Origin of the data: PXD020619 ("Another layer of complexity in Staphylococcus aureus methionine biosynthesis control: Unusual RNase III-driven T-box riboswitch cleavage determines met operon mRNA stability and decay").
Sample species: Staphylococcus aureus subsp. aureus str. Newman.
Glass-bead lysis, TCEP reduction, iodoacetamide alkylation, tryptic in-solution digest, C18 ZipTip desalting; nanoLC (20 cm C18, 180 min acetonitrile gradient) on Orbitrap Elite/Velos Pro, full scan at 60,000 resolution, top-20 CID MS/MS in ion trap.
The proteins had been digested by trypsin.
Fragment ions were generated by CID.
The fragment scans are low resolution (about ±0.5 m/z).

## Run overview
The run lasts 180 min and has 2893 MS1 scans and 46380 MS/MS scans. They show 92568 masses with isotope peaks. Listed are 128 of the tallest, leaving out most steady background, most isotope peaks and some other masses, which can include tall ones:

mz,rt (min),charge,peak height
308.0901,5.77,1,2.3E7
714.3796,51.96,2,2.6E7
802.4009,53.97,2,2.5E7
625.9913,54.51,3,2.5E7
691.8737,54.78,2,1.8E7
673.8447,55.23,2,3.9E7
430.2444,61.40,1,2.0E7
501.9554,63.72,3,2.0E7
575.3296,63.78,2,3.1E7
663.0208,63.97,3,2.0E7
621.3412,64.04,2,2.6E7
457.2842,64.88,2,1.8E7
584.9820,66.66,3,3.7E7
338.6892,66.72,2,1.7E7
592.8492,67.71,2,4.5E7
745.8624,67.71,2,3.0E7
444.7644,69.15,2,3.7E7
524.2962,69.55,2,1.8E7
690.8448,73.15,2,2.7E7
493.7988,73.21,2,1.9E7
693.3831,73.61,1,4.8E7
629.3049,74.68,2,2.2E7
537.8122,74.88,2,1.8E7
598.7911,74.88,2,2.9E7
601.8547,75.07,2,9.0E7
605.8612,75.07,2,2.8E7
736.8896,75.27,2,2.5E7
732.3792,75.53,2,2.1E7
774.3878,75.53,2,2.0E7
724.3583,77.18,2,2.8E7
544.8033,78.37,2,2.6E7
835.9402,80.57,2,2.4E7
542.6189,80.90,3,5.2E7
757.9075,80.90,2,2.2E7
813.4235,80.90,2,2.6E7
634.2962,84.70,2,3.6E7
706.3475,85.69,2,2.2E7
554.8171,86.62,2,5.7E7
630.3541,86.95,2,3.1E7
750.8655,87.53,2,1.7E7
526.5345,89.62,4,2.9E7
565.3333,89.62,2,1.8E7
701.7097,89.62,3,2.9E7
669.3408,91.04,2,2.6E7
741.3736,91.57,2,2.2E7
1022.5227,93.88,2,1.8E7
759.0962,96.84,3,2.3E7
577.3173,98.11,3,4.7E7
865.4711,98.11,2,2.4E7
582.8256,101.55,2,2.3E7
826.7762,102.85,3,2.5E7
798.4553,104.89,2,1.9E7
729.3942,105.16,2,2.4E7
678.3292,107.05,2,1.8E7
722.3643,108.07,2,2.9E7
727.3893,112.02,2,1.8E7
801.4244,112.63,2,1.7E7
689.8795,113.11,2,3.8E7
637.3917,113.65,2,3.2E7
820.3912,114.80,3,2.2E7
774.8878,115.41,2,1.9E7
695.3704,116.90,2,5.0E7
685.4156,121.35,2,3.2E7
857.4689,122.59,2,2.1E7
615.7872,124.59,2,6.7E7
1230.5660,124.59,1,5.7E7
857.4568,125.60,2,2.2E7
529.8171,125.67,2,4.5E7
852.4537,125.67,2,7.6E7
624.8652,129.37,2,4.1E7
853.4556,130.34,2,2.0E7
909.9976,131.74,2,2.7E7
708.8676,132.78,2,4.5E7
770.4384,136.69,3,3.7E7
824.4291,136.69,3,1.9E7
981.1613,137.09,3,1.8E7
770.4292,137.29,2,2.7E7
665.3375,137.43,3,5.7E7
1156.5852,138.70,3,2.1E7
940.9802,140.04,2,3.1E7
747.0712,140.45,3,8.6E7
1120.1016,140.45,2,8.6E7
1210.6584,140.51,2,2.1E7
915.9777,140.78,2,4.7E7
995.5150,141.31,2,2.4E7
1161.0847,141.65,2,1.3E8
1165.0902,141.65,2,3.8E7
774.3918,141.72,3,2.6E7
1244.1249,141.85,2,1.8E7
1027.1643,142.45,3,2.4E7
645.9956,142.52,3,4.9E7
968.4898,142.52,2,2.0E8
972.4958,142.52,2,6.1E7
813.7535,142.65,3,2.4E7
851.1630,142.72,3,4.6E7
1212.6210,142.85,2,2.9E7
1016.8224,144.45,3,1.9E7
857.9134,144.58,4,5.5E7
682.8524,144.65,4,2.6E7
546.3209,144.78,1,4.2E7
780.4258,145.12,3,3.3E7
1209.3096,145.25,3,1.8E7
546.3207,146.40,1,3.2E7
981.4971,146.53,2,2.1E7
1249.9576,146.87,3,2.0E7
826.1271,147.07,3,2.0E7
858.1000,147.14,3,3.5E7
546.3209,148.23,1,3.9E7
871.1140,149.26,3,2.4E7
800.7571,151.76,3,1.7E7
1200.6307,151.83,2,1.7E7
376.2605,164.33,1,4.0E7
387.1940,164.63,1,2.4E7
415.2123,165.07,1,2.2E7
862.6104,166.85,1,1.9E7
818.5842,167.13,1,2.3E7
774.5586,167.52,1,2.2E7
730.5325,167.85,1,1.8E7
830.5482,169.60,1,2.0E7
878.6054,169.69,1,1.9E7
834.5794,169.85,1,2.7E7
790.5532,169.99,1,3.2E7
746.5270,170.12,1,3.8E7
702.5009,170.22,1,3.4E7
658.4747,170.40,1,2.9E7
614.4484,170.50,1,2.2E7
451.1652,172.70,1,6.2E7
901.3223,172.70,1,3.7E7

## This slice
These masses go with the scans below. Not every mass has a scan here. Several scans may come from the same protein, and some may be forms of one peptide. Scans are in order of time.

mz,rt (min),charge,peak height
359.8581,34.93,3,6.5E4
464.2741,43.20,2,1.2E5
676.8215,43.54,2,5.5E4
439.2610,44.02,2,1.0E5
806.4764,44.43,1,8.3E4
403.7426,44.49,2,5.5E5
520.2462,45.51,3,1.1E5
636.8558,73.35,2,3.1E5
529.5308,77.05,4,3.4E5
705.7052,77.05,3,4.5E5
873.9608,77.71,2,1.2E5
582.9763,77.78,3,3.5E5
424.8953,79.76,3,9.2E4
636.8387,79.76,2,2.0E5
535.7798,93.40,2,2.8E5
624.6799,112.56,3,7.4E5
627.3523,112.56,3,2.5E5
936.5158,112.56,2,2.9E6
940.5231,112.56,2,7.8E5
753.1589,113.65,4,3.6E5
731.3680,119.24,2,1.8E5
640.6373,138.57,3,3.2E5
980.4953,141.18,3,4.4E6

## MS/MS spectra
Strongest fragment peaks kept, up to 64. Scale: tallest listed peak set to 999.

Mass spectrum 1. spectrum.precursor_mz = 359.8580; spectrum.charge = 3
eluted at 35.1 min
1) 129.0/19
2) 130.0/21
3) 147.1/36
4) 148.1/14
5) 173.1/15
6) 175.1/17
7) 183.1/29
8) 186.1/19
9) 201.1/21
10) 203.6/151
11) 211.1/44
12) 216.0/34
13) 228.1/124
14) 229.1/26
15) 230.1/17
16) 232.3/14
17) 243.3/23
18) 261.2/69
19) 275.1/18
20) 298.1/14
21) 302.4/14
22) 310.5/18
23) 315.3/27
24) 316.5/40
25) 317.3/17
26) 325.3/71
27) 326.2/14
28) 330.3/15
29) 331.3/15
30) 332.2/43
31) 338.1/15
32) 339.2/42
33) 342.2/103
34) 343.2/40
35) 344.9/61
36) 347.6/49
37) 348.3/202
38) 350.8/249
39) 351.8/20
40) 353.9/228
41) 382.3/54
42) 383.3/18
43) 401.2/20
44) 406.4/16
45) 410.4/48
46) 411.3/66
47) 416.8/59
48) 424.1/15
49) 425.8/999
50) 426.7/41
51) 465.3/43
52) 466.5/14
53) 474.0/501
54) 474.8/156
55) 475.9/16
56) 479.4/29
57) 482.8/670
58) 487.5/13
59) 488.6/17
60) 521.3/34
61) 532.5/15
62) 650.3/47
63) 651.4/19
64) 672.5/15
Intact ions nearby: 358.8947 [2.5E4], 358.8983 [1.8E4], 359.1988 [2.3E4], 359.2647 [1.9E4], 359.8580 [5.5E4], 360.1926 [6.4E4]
Matched peaks:
* 147.1 = y1 +K
* 203.6 = y3²⁺ +MK
* 521.3 = y4 +D
* 261.2 = y4²⁺
* 650.3 = y5 +E
* 382.3 = y6²⁺ +I
* 425.8 = y7²⁺ +S
* 482.8 = y8²⁺ +N
* 228.1 = b2 +LN
* 315.3 = b3 +S
* 474.0 = y8-H2O²⁺
* 211.1 = b2-NH3
* 353.9 = parent-H2O³⁺
* 651.4 = y5 13C
Possible identities: {"LNSIEDMKK": 0.99}

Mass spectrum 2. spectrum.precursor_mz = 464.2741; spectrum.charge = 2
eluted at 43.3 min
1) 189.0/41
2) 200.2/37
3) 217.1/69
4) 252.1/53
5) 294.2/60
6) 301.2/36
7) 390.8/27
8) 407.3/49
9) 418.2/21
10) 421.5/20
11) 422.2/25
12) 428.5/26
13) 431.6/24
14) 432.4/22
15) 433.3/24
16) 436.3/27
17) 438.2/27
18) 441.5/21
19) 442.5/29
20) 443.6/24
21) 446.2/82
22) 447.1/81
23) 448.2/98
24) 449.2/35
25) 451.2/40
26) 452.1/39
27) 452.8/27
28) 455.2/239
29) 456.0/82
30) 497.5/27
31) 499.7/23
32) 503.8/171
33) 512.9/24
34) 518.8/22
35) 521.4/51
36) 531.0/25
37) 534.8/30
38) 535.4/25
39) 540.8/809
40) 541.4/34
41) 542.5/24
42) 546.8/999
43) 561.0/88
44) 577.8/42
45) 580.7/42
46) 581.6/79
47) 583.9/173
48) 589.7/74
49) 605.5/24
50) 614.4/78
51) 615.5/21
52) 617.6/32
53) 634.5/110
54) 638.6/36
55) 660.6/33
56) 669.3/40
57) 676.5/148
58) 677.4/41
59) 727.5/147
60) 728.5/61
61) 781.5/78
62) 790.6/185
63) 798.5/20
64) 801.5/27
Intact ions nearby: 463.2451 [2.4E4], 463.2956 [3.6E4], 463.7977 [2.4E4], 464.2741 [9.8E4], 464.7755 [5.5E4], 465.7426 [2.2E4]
Matched peaks:
* 294.2 = y2 +FK
* 407.3 = y3 +L
* 605.5 = y5 +VV
* 676.5 = y6 +A
* 790.6 = y7 +N
* 252.1 = b2 +HN
* 422.2 = b4 +AV
* 521.4 = b5 +V
* 634.5 = b6 +L
* 781.5 = b7 +F
* 455.2 = parent-H2O²⁺
* 677.4 = y6 13C
Possible identities: {"HNAVVLFK": 0.99}

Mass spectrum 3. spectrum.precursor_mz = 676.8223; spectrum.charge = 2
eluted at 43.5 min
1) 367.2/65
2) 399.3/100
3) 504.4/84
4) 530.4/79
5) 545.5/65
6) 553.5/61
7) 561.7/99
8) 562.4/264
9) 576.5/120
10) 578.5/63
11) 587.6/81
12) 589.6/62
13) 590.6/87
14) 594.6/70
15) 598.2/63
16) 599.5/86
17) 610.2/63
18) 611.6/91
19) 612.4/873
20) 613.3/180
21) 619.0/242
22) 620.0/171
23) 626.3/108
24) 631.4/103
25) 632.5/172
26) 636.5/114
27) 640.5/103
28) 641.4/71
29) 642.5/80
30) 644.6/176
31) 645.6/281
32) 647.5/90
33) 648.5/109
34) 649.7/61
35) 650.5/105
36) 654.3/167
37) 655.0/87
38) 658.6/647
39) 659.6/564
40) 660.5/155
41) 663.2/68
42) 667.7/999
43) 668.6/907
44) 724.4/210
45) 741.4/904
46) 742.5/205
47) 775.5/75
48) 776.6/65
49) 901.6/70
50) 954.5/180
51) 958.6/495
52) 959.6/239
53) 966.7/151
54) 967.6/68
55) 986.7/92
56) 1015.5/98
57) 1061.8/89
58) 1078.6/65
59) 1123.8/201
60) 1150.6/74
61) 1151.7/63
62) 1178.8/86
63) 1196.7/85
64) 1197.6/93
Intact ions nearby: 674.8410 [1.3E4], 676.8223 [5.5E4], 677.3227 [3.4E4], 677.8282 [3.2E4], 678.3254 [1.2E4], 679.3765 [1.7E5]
Matched peaks:
* 612.4 = y4
* 954.5 = y7 +NLD
* 1196.7 = y9 +LE
* 399.3 = b3 +RLE
* 626.3 = b5 +NL
* 741.4 = b6 +D
* 901.6 = b7 +C[Carbamidomethyl]
* 1015.5 = b8 +N
* 724.4 = b6-NH3
* 1150.6 = a9
* 667.7 = parent-H2O²⁺
* 613.3 = y4 13C
* 742.5 = b6 13C
Possible identities: {"RLENLDC[Carbamidomethyl]NYR": 0.99}

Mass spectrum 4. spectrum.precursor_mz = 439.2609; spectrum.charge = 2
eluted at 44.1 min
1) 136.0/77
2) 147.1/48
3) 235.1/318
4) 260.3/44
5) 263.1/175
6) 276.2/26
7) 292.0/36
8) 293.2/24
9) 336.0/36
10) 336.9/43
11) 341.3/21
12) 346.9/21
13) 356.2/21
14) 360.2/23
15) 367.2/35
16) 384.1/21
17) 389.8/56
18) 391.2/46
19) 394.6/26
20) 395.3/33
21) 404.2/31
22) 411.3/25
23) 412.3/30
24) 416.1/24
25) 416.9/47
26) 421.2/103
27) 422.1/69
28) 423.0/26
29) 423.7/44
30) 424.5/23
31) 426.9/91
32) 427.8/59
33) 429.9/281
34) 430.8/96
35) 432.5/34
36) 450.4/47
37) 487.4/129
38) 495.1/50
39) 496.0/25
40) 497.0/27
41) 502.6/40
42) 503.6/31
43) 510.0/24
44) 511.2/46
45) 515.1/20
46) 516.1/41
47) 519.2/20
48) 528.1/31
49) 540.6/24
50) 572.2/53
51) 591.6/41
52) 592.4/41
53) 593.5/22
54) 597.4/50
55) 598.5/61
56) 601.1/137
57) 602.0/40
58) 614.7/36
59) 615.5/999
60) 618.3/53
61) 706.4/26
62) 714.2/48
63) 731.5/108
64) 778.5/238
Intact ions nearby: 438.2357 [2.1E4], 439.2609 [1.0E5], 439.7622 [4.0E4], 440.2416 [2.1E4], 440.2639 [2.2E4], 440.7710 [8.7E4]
Matched peaks:
* 147.1 = y1 +K
* 260.3 = y2 +I
* 487.4 = y4 +NI
* 615.5 = y5 +Q
* 778.5 = y6 +Y
* 263.1 = b2 +VY
* 391.2 = b3 +Q
* 618.3 = b5 +NI
* 731.5 = b6 +I
* 235.1 = a2
* 136.0 = immonium Y
Possible identities: {"VYQNIIK": 0.95}

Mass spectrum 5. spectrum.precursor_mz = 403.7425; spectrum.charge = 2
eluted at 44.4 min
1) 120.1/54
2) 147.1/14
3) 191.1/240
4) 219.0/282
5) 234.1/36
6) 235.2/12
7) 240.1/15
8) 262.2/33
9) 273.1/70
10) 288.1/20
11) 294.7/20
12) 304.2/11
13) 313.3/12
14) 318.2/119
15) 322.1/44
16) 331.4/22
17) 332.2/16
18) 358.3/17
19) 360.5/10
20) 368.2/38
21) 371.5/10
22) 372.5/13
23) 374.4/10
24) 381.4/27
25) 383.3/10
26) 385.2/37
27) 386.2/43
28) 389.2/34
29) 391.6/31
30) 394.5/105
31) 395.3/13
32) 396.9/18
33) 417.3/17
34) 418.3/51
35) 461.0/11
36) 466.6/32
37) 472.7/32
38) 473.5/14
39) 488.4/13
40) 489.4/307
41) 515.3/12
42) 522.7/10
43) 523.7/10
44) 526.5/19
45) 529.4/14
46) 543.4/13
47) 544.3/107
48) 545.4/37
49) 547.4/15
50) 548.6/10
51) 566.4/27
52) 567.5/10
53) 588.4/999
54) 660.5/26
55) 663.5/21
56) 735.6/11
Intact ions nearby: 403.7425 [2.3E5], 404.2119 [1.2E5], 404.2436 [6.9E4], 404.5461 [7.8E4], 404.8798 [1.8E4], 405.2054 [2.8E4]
Matched peaks:
* 331.4 = y3 +AIK
* 418.3 = y4 +S
* 489.4 = y5 +A
* 588.4 = y6 +V
* 368.2 = y7²⁺ +F
* 219.0 = b2 +AF
* 318.2 = b3 +V
* 389.2 = b4 +A
* 660.5 = b7 +SAI
* 191.1 = a2
* 394.5 = parent-H2O²⁺
* 120.1 = immonium F
Possible identities: {"AFVASAIK": 0.99}

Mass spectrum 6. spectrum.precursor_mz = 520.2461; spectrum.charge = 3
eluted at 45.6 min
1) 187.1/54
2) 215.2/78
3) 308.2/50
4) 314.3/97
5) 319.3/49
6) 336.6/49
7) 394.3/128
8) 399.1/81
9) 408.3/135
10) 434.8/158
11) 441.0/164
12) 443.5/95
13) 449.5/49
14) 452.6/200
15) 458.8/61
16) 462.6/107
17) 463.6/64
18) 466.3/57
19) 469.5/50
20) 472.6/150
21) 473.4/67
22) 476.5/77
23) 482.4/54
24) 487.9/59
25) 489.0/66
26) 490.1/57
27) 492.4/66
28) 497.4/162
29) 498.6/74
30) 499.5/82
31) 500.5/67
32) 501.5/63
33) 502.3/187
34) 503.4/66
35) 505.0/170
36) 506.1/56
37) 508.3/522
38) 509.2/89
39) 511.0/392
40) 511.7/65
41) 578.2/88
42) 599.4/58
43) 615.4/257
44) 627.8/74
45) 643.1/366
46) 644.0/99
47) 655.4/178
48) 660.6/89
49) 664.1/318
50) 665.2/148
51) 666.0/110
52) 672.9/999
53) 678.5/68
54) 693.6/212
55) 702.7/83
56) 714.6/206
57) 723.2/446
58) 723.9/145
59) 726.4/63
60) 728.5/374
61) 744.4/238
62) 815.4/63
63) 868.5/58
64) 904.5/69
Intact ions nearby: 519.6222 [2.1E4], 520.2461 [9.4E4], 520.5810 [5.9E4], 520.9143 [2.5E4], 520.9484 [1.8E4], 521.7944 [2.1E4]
Matched peaks:
* 615.4 = y5
* 744.4 = y6 +E
* 904.5 = y7 +C[Carbamidomethyl]
* 452.6 = y7²⁺
* 502.3 = y8²⁺ +V
* 599.4 = y10²⁺ +HG
* 672.9 = y11²⁺ +F
* 723.2 = y12²⁺ +T
* 215.2 = b2 +LT
* 499.5 = b4 +FH
* 655.4 = b6 +GV
* 815.4 = b7 +C[Carbamidomethyl]
* 408.3 = b7²⁺
* 472.6 = b8²⁺ +E
* 702.7 = b12²⁺
* 664.1 = y11-H2O²⁺
* 714.6 = y12-H2O²⁺
* 187.1 = a2
Possible identities: {"LTFHGVC[Carbamidomethyl]ETC[Carbamidomethyl]QAK[Label:13C(6)15N(2)]": 0.99}

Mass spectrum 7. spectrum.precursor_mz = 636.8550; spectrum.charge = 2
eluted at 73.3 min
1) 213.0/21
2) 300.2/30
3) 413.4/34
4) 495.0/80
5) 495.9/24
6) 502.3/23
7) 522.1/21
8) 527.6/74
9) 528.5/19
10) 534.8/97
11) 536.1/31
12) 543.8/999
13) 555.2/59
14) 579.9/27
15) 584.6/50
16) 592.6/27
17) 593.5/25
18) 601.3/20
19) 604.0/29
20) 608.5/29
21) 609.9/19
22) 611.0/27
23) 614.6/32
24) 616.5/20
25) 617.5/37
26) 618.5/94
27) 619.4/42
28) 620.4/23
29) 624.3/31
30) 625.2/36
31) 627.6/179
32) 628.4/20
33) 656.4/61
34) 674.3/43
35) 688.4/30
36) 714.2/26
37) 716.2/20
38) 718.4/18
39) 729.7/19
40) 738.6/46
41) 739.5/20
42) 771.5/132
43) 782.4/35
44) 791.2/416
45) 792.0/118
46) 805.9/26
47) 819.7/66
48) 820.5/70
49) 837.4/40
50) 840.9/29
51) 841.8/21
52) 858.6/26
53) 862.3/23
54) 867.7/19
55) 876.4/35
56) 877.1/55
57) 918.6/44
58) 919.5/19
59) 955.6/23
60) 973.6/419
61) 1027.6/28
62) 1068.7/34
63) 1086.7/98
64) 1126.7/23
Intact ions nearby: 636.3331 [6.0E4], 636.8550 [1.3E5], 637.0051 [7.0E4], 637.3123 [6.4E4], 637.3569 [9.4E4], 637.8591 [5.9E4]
Matched peaks:
* 656.4 = y6
* 771.5 = y7 +D
* 858.6 = y8 +S
* 973.6 = y9 +N[Deamidated]
* 1086.7 = y10 +I
* 543.8 = y10²⁺
* 300.2 = b3 +SVI
* 502.3 = b5 +N[Deamidated]S
* 718.4 = b7 +DT
* 1027.6 = b10 +PVI
* 1126.7 = b11 +V
* 955.6 = y9-H2O
* 1068.7 = y10-H2O
* 534.8 = y10-H2O²⁺
* 627.6 = parent-H2O²⁺
Possible identities: {"SVIN[Deamidated]SDTPVIVK": 0.99}

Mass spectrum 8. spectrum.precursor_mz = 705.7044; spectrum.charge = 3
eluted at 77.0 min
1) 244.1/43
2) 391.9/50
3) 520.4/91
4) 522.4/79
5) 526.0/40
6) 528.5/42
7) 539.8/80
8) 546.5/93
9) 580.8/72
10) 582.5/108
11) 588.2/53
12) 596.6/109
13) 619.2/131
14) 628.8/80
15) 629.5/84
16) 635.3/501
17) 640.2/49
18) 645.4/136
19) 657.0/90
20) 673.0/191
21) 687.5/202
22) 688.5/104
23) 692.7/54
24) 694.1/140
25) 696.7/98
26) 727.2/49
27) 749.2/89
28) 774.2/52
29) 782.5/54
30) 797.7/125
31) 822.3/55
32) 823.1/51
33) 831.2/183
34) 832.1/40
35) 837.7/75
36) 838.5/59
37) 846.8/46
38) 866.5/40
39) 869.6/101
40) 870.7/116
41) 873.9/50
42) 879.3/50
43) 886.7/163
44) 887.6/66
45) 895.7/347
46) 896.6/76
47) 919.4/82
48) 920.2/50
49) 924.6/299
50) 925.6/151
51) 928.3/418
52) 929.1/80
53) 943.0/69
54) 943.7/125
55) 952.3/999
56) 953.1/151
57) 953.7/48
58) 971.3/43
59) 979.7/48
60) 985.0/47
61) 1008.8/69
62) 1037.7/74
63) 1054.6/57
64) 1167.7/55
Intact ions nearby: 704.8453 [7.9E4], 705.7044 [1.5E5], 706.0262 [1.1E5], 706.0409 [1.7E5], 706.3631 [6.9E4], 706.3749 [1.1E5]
Matched peaks:
* 522.4 = y4
* 924.6 = y8
* 1037.7 = y9 +L
* 645.4 = y11²⁺ +DH
* 774.2 = y13²⁺ +EK
* 831.2 = y14²⁺ +N
* 895.7 = y15²⁺ +E
* 952.3 = y16²⁺ +I
* 635.3 = y16³⁺
* 1008.8 = y17²⁺ +L
* 673.0 = y17³⁺
* 539.8 = b9²⁺
* 596.6 = b10²⁺ +L
* 797.7 = b14²⁺
* 846.8 = b15²⁺ +V
* 928.3 = b16²⁺ +Y
* 985.0 = b17²⁺ +L
* 657.0 = b17³⁺
* 919.4 = b16-H2O²⁺
* 925.6 = y8 13C
Possible identities: {"VLIENEKDHLSAEDVYLK": 0.99}

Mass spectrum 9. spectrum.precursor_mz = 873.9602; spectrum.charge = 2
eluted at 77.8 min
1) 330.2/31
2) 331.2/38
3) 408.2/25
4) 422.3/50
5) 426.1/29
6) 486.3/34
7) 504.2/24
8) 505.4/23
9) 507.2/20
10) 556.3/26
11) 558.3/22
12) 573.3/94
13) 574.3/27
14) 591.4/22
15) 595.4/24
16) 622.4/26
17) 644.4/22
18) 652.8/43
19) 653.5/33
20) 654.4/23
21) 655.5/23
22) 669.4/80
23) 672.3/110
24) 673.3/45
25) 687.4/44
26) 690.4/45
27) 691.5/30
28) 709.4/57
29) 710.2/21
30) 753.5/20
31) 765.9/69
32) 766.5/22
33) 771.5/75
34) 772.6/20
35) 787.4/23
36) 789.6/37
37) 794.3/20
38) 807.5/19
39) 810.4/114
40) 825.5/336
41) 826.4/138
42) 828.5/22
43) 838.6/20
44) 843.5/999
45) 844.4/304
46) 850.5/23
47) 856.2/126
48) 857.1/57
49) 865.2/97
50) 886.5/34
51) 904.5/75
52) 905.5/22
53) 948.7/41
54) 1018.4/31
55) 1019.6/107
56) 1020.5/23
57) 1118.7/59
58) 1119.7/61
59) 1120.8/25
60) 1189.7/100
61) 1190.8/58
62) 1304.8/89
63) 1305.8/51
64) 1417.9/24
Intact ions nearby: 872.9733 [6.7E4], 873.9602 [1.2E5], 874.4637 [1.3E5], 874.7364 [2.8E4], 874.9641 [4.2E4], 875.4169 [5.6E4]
Matched peaks:
* 331.2 = y2 +RR
* 843.5 = y8
* 422.3 = y8²⁺
* 622.4 = y12²⁺
* 504.2 = b5
* 591.4 = b6 +S
* 690.4 = b7 +V
* 789.6 = b8 +V
* 904.5 = b9 +D
* 825.5 = y8-H2O
* 486.3 = b5-H2O
* 771.5 = b8-H2O
* 886.5 = b9-H2O
* 573.3 = b6-H2O or y5-NH3
* 672.3 = b7-H2O or y6-NH3
* 865.2 = parent-H2O²⁺
* 772.6 = b8-H2O 13C
* 826.4 = y8-H2O 13C
* 844.4 = y8 13C
* 905.5 = b9 13C
Possible identities: {"GTVFVSVVDPGVGSDRR": 0.90}

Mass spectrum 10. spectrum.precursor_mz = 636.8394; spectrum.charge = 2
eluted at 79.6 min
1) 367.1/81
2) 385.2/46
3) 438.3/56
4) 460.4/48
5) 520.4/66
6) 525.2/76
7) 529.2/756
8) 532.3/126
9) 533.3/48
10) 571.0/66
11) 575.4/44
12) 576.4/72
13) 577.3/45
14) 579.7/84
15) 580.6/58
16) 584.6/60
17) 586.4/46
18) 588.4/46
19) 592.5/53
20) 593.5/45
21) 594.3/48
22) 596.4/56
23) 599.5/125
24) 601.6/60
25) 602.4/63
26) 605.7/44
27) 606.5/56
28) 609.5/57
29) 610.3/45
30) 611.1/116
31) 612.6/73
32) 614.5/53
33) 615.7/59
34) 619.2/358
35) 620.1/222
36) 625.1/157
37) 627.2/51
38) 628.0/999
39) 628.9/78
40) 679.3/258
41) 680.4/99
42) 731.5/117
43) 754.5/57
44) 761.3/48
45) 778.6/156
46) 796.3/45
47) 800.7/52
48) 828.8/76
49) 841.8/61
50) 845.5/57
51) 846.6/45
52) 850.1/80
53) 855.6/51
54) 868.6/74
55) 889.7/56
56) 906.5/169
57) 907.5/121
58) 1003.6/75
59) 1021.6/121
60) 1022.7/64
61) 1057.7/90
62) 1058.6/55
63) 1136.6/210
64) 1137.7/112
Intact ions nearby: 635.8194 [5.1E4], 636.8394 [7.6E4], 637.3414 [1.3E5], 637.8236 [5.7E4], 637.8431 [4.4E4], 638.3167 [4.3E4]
Matched peaks:
* 385.2 = y3 +LSR[Label:13C(6)15N(4)]
* 532.3 = y4 +F
* 679.3 = y5 +F
* 778.6 = y6 +V
* 906.5 = y7 +Q
* 1021.6 = y8 +D
* 1136.6 = y9 +D
* 367.1 = b3 +K[Label:13C(6)15N(2)]DD
* 594.3 = b5 +QV
* 1003.6 = y8-H2O
* 576.4 = b5-H2O
* 628.0 = parent-H2O²⁺
* 533.3 = y4 13C
* 680.4 = y5 13C
* 907.5 = y7 13C
* 1022.7 = y8 13C
* 1137.7 = y9 13C
Possible identities: {"K[Label:13C(6)15N(2)]DDQVFFLSR[Label:13C(6)15N(4)]": 0.99}

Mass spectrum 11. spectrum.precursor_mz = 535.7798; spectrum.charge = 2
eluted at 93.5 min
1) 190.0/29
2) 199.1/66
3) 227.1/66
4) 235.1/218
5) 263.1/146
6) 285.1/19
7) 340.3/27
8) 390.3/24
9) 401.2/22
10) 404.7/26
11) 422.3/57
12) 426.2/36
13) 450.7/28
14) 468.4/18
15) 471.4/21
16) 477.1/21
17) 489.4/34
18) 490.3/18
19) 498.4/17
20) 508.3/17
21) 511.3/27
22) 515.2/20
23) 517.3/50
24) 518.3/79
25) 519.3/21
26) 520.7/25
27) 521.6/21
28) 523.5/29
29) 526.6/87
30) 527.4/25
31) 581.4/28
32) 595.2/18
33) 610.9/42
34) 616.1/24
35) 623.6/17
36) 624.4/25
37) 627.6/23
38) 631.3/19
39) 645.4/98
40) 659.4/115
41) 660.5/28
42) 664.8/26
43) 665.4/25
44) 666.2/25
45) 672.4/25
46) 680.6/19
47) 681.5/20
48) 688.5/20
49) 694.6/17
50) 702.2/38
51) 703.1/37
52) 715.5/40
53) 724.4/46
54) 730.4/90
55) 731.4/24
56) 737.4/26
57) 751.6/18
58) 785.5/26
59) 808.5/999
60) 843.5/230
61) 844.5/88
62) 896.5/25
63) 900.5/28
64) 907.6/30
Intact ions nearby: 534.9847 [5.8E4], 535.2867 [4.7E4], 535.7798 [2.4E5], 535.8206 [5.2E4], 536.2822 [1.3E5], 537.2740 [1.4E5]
Matched peaks:
* 401.2 = y3 +LLR
* 645.4 = y5 +DE
* 808.5 = y6 +Y
* 907.6 = y7 +V
* 263.1 = b2 +YV
* 426.2 = b3 +Y
* 896.5 = b7
* 235.1 = a2
* 526.6 = parent-H2O²⁺
Possible identities: {"YVYDELLR": 0.98}

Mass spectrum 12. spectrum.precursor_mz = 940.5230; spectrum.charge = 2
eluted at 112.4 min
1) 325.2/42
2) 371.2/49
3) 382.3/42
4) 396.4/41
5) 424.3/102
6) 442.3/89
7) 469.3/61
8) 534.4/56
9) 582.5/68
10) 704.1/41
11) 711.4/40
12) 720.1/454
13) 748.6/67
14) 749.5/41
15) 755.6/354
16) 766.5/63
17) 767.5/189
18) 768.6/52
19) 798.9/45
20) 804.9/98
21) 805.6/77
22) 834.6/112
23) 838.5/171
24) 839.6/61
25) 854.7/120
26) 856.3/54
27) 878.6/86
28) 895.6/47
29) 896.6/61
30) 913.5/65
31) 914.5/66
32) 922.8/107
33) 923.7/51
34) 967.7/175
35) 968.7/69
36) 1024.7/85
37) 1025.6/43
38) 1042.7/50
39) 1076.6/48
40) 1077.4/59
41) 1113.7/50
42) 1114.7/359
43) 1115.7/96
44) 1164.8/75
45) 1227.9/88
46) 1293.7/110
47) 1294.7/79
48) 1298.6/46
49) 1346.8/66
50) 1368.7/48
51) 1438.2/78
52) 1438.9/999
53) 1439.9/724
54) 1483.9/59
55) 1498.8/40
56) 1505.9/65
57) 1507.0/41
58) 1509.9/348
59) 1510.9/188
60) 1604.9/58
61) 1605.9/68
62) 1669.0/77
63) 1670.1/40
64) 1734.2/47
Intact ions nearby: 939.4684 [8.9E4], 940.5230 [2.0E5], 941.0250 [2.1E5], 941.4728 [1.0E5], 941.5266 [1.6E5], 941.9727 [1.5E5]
Matched peaks:
* 325.2 = y3 +LGK[Label:13C(6)15N(2)]
* 382.3 = y4 +G
* 469.3 = y5 +S
* 582.5 = y6 +L
* 767.5 = y8 +GQ
* 838.5 = y9 +A
* 967.7 = y10 +E
* 1114.7 = y11 +F
* 1227.9 = y12 +L
* 1438.9 = y14 +PN
* 720.1 = y14²⁺
* 1509.9 = y15 +A
* 755.6 = y15²⁺
* 804.9 = y16²⁺ +V
* 854.7 = y17²⁺ +V
* 371.2 = b4
* 442.3 = b5 +A
* 766.5 = b8 +PNL
* 913.5 = b9 +F
* 1042.7 = b10 +E
* 1113.7 = b11 +A
* 1298.6 = b13 +GQ
* 1498.8 = b15 +LS
* 1669.0 = b17 +GL
* 424.3 = b5-H2O
* 748.6 = b8-H2O
* 895.6 = b9-H2O
* 896.6 = b9-NH3
* 1024.7 = b10-H2O
* 768.6 = y8 13C
* 839.6 = y9 13C
* 968.7 = y10 13C
* 1115.7 = y11 13C
* 1439.9 = y14 13C
* 1510.9 = y15 13C
* 1670.1 = b17 13C
Possible identities: {"ATVVAPNLFEAGQLSGLGK[Label:13C(6)15N(2)]": 0.99}

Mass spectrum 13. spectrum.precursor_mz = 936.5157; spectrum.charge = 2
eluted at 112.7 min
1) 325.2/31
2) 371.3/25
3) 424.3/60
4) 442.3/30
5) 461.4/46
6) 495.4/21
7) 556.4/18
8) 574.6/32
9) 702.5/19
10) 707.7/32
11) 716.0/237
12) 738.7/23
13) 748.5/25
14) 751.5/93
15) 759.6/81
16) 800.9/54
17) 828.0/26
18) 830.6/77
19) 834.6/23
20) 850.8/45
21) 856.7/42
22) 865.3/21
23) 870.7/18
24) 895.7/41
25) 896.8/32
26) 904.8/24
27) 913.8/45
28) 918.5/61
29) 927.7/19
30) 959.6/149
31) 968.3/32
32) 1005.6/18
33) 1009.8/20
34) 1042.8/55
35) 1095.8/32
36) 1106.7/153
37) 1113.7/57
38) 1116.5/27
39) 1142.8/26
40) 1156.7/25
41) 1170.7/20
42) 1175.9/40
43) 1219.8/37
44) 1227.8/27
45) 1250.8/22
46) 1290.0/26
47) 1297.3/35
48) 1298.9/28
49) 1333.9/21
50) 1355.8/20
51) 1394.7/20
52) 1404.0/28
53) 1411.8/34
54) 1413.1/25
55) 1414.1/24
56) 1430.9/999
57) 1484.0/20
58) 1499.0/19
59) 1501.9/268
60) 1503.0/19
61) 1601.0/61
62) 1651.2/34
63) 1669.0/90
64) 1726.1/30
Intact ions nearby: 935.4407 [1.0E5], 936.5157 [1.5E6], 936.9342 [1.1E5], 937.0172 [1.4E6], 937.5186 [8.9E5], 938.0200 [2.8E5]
Compared with scan 12, the neutral mass is about 8.01 Da lighter. Recurring here: scan 12's b4, b5, b10, b11, b13, b15 and b17. Moved by the same mass: that scan's y5 to 461.4, y6 to 574.6, y8 to 759.6, y9 to 830.6, y10 to 959.6.
Matched peaks:
* 461.4 = y5
* 574.6 = y6 +L
* 702.5 = y7 +Q
* 759.6 = y8 +G
* 830.6 = y9 +A
* 959.6 = y10 +E
* 1106.7 = y11 +F
* 1219.8 = y12 +L
* 1333.9 = y13 +N
* 1430.9 = y14 +P
* 716.0 = y14²⁺
* 1501.9 = y15 +A
* 751.5 = y15²⁺
* 1601.0 = y16 +V
* 850.8 = y17²⁺ +V
* 371.3 = b4
* 442.3 = b5 +A
* 1042.8 = b10
* 1113.7 = b11 +A
* 1170.7 = b12 +G
* 1298.9 = b13 +Q
* 1411.8 = b14 +L
* 1499.0 = b15 +S
* 1669.0 = b17 +GL
* 1726.1 = b18 +G
* 556.4 = y6-H2O
* 1484.0 = y15-H2O
* 424.3 = b5-H2O
* 748.5 = b8-H2O
* 895.7 = b9-H2O
* 1095.8 = b11-H2O
* 738.7 = a8
* 1142.8 = a12
* 1503.0 = y15 13C
Possible identities: {"ATVVAPNLFEAGQLSGLGK": 0.99}

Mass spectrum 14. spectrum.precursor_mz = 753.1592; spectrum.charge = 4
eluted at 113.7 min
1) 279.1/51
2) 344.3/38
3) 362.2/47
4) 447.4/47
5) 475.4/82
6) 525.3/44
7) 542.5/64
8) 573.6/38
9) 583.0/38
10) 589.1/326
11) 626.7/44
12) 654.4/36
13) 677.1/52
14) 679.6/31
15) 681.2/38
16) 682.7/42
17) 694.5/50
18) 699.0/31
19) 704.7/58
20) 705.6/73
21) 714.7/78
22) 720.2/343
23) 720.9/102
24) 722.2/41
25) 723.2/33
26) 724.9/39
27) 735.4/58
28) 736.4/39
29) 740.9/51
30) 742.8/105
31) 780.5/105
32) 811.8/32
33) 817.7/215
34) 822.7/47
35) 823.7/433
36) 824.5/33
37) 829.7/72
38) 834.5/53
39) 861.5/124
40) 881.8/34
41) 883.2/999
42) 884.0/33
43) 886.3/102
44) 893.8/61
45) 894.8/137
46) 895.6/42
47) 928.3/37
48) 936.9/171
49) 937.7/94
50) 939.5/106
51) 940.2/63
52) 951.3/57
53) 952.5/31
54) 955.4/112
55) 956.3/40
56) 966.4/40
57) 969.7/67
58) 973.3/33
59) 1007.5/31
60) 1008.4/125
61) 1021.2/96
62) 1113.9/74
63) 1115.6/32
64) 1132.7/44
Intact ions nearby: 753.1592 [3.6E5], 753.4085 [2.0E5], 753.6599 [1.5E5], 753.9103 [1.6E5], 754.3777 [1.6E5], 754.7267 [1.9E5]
Matched peaks: none made
Possible identities: no confident match

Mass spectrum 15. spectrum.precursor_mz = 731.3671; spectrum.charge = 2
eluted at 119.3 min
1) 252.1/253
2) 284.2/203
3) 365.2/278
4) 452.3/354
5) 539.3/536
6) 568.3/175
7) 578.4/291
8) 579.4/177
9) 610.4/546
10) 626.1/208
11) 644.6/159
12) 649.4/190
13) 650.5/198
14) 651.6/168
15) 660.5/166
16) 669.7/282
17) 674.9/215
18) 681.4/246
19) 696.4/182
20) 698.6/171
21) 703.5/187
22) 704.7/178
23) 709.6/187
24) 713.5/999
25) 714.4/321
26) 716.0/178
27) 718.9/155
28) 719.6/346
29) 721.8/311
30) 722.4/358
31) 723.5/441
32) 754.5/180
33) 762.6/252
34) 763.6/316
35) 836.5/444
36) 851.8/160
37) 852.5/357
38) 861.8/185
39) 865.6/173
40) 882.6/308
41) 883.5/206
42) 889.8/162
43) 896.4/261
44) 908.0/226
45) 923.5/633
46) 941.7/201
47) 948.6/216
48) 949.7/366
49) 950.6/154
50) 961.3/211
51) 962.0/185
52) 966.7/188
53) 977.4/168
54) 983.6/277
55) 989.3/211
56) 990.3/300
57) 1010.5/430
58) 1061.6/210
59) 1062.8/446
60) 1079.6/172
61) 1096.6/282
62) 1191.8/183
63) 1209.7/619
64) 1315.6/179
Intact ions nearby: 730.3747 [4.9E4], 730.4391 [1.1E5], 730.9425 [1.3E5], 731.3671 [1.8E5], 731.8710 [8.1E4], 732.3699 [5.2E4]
Matched peaks:
* 365.2 = y3 +AFK
* 452.3 = y4 +S
* 539.3 = y5 +S
* 610.4 = y6 +A
* 723.5 = y7 +I
* 836.5 = y8 +I
* 983.6 = y9 +F
* 852.5 = b7
* 923.5 = b8 +A
* 1010.5 = b9 +S
* 1315.6 = b12 +SAF
* 1079.6 = b10-H2O
* 722.4 = parent-H2O²⁺
Possible identities: {"GYEEFIIASSAFK": 0.99}

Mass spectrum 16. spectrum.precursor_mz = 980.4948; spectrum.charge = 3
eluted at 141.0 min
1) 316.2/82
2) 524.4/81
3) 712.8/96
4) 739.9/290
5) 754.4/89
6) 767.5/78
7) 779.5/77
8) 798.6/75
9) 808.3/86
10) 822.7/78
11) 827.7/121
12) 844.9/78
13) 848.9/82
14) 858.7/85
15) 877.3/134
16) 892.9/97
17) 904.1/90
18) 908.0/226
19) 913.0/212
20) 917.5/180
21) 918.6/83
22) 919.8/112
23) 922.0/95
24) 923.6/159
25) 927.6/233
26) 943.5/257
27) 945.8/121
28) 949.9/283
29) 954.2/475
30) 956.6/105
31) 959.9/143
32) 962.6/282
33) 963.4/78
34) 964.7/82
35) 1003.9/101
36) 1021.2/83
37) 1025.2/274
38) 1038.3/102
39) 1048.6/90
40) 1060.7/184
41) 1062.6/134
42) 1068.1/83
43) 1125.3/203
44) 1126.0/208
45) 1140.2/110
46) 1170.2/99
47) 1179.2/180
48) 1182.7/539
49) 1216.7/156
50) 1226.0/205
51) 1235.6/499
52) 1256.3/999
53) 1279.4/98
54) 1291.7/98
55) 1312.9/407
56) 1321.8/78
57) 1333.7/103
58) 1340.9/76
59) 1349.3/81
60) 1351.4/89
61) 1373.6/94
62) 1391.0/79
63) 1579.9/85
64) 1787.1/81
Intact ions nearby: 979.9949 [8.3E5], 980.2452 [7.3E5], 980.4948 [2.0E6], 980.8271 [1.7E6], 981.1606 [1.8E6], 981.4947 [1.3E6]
Matched peaks:
* 827.7 = y7
* 956.6 = y8 +E
* 1216.7 = y10 +EM
* 908.0 = y15²⁺
* 943.5 = y16²⁺ +A
* 1025.2 = y17²⁺ +Y
* 1060.7 = y18²⁺ +A
* 1125.3 = y19²⁺ +E
* 1182.7 = y20²⁺ +D
* 1256.3 = y21²⁺ +F
* 1312.9 = y22²⁺ +L
* 316.2 = b3 +TDV
* 798.6 = b14²⁺
* 1179.2 = b20²⁺
* 1235.6 = b21²⁺ +L
* 1340.9 = b23²⁺ +PI
* 1170.2 = b20-H2O²⁺
Possible identities: {"TDVLFDEAYATQIKQEMEDELPIIK": 0.99}

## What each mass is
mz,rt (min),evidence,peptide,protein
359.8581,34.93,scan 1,LNSIEDMKK,thiD
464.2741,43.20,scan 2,HNAVVLFK,a variant or close relative of Uncharacterized protein (A0A0H3K6H8)
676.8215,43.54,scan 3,RLENLDC[Carbamidomethyl]NYR,capI
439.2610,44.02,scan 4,VYQNIIK,Uncharacterized protein (A0A0H3KAS3)
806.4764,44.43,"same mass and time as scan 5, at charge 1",AFVASAIK,thiD
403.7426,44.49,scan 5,AFVASAIK,thiD
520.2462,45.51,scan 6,LTFHGVC[Carbamidomethyl]ETC[Carbamidomethyl]QAK[Label:13C(6)15N(2)],Iron uptake regulatory protein (A0A0H3KGM3)
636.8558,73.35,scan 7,SVIN[Deamidated]SDTPVIVK,Uncharacterized protein (A0A0H3K7P7)
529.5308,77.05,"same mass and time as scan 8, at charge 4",VLIENEKDHLSAEDVYLK,Iron uptake regulatory protein (A0A0H3KGM3)
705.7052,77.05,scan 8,VLIENEKDHLSAEDVYLK,Iron uptake regulatory protein (A0A0H3KGM3)
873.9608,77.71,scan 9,GTVFVSVVDPGVGSDRR,Uncharacterized protein (A0A0H3KAS3)
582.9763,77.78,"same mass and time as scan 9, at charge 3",GTVFVSVVDPGVGSDRR,Uncharacterized protein (A0A0H3KAS3)
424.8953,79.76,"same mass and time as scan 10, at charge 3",K[Label:13C(6)15N(2)]DDQVFFLSR[Label:13C(6)15N(4)],yihY
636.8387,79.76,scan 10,K[Label:13C(6)15N(2)]DDQVFFLSR[Label:13C(6)15N(4)],yihY
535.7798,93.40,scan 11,YVYDELLR,a variant or close relative of Uncharacterized protein (A0A0H3K6H8)
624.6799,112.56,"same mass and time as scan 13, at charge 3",ATVVAPNLFEAGQLSGLGK,thiD
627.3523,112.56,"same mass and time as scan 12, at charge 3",ATVVAPNLFEAGQLSGLGK[Label:13C(6)15N(2)],thiD
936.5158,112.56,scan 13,ATVVAPNLFEAGQLSGLGK,thiD
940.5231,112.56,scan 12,ATVVAPNLFEAGQLSGLGK[Label:13C(6)15N(2)],thiD
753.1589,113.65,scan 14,unknown,-
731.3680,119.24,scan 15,GYEEFIIASSAFK,capI
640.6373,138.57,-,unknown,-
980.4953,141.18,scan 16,TDVLFDEAYATQIKQEMEDELPIIK,Uncharacterized protein (A0A0H3K6H8)

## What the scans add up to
- Scans 1, 5, 12 and 13: 3 peptides of pyridoxal kinase (thiD, A0A0H3K777). These scans cover residues 133-160 and 239-246 of its 276 residues.
- Scans 2, 11 and 16: 3 peptides of Uncharacterized protein (NWMN_0191, A0A0H3K6H8) or of its close relatives.
- Scans 3 and 15: 2 peptides of Capsular polysaccharide biosynthesis protein CapI (capI, A0A0H3KA17). These scans cover residues 45-54 and 206-218 of its 369 residues.
- Scans 4 and 9: 2 peptides of Uncharacterized protein (NWMN_2584, A0A0H3KAS3). These scans cover residues 63-79 and 222-228 of its 282 residues.
- Scans 6 and 8: 2 peptides of Iron uptake regulatory protein (NWMN_1406, A0A0H3KGM3). These scans cover residues 29-46 and 134-146 of its 149 residues.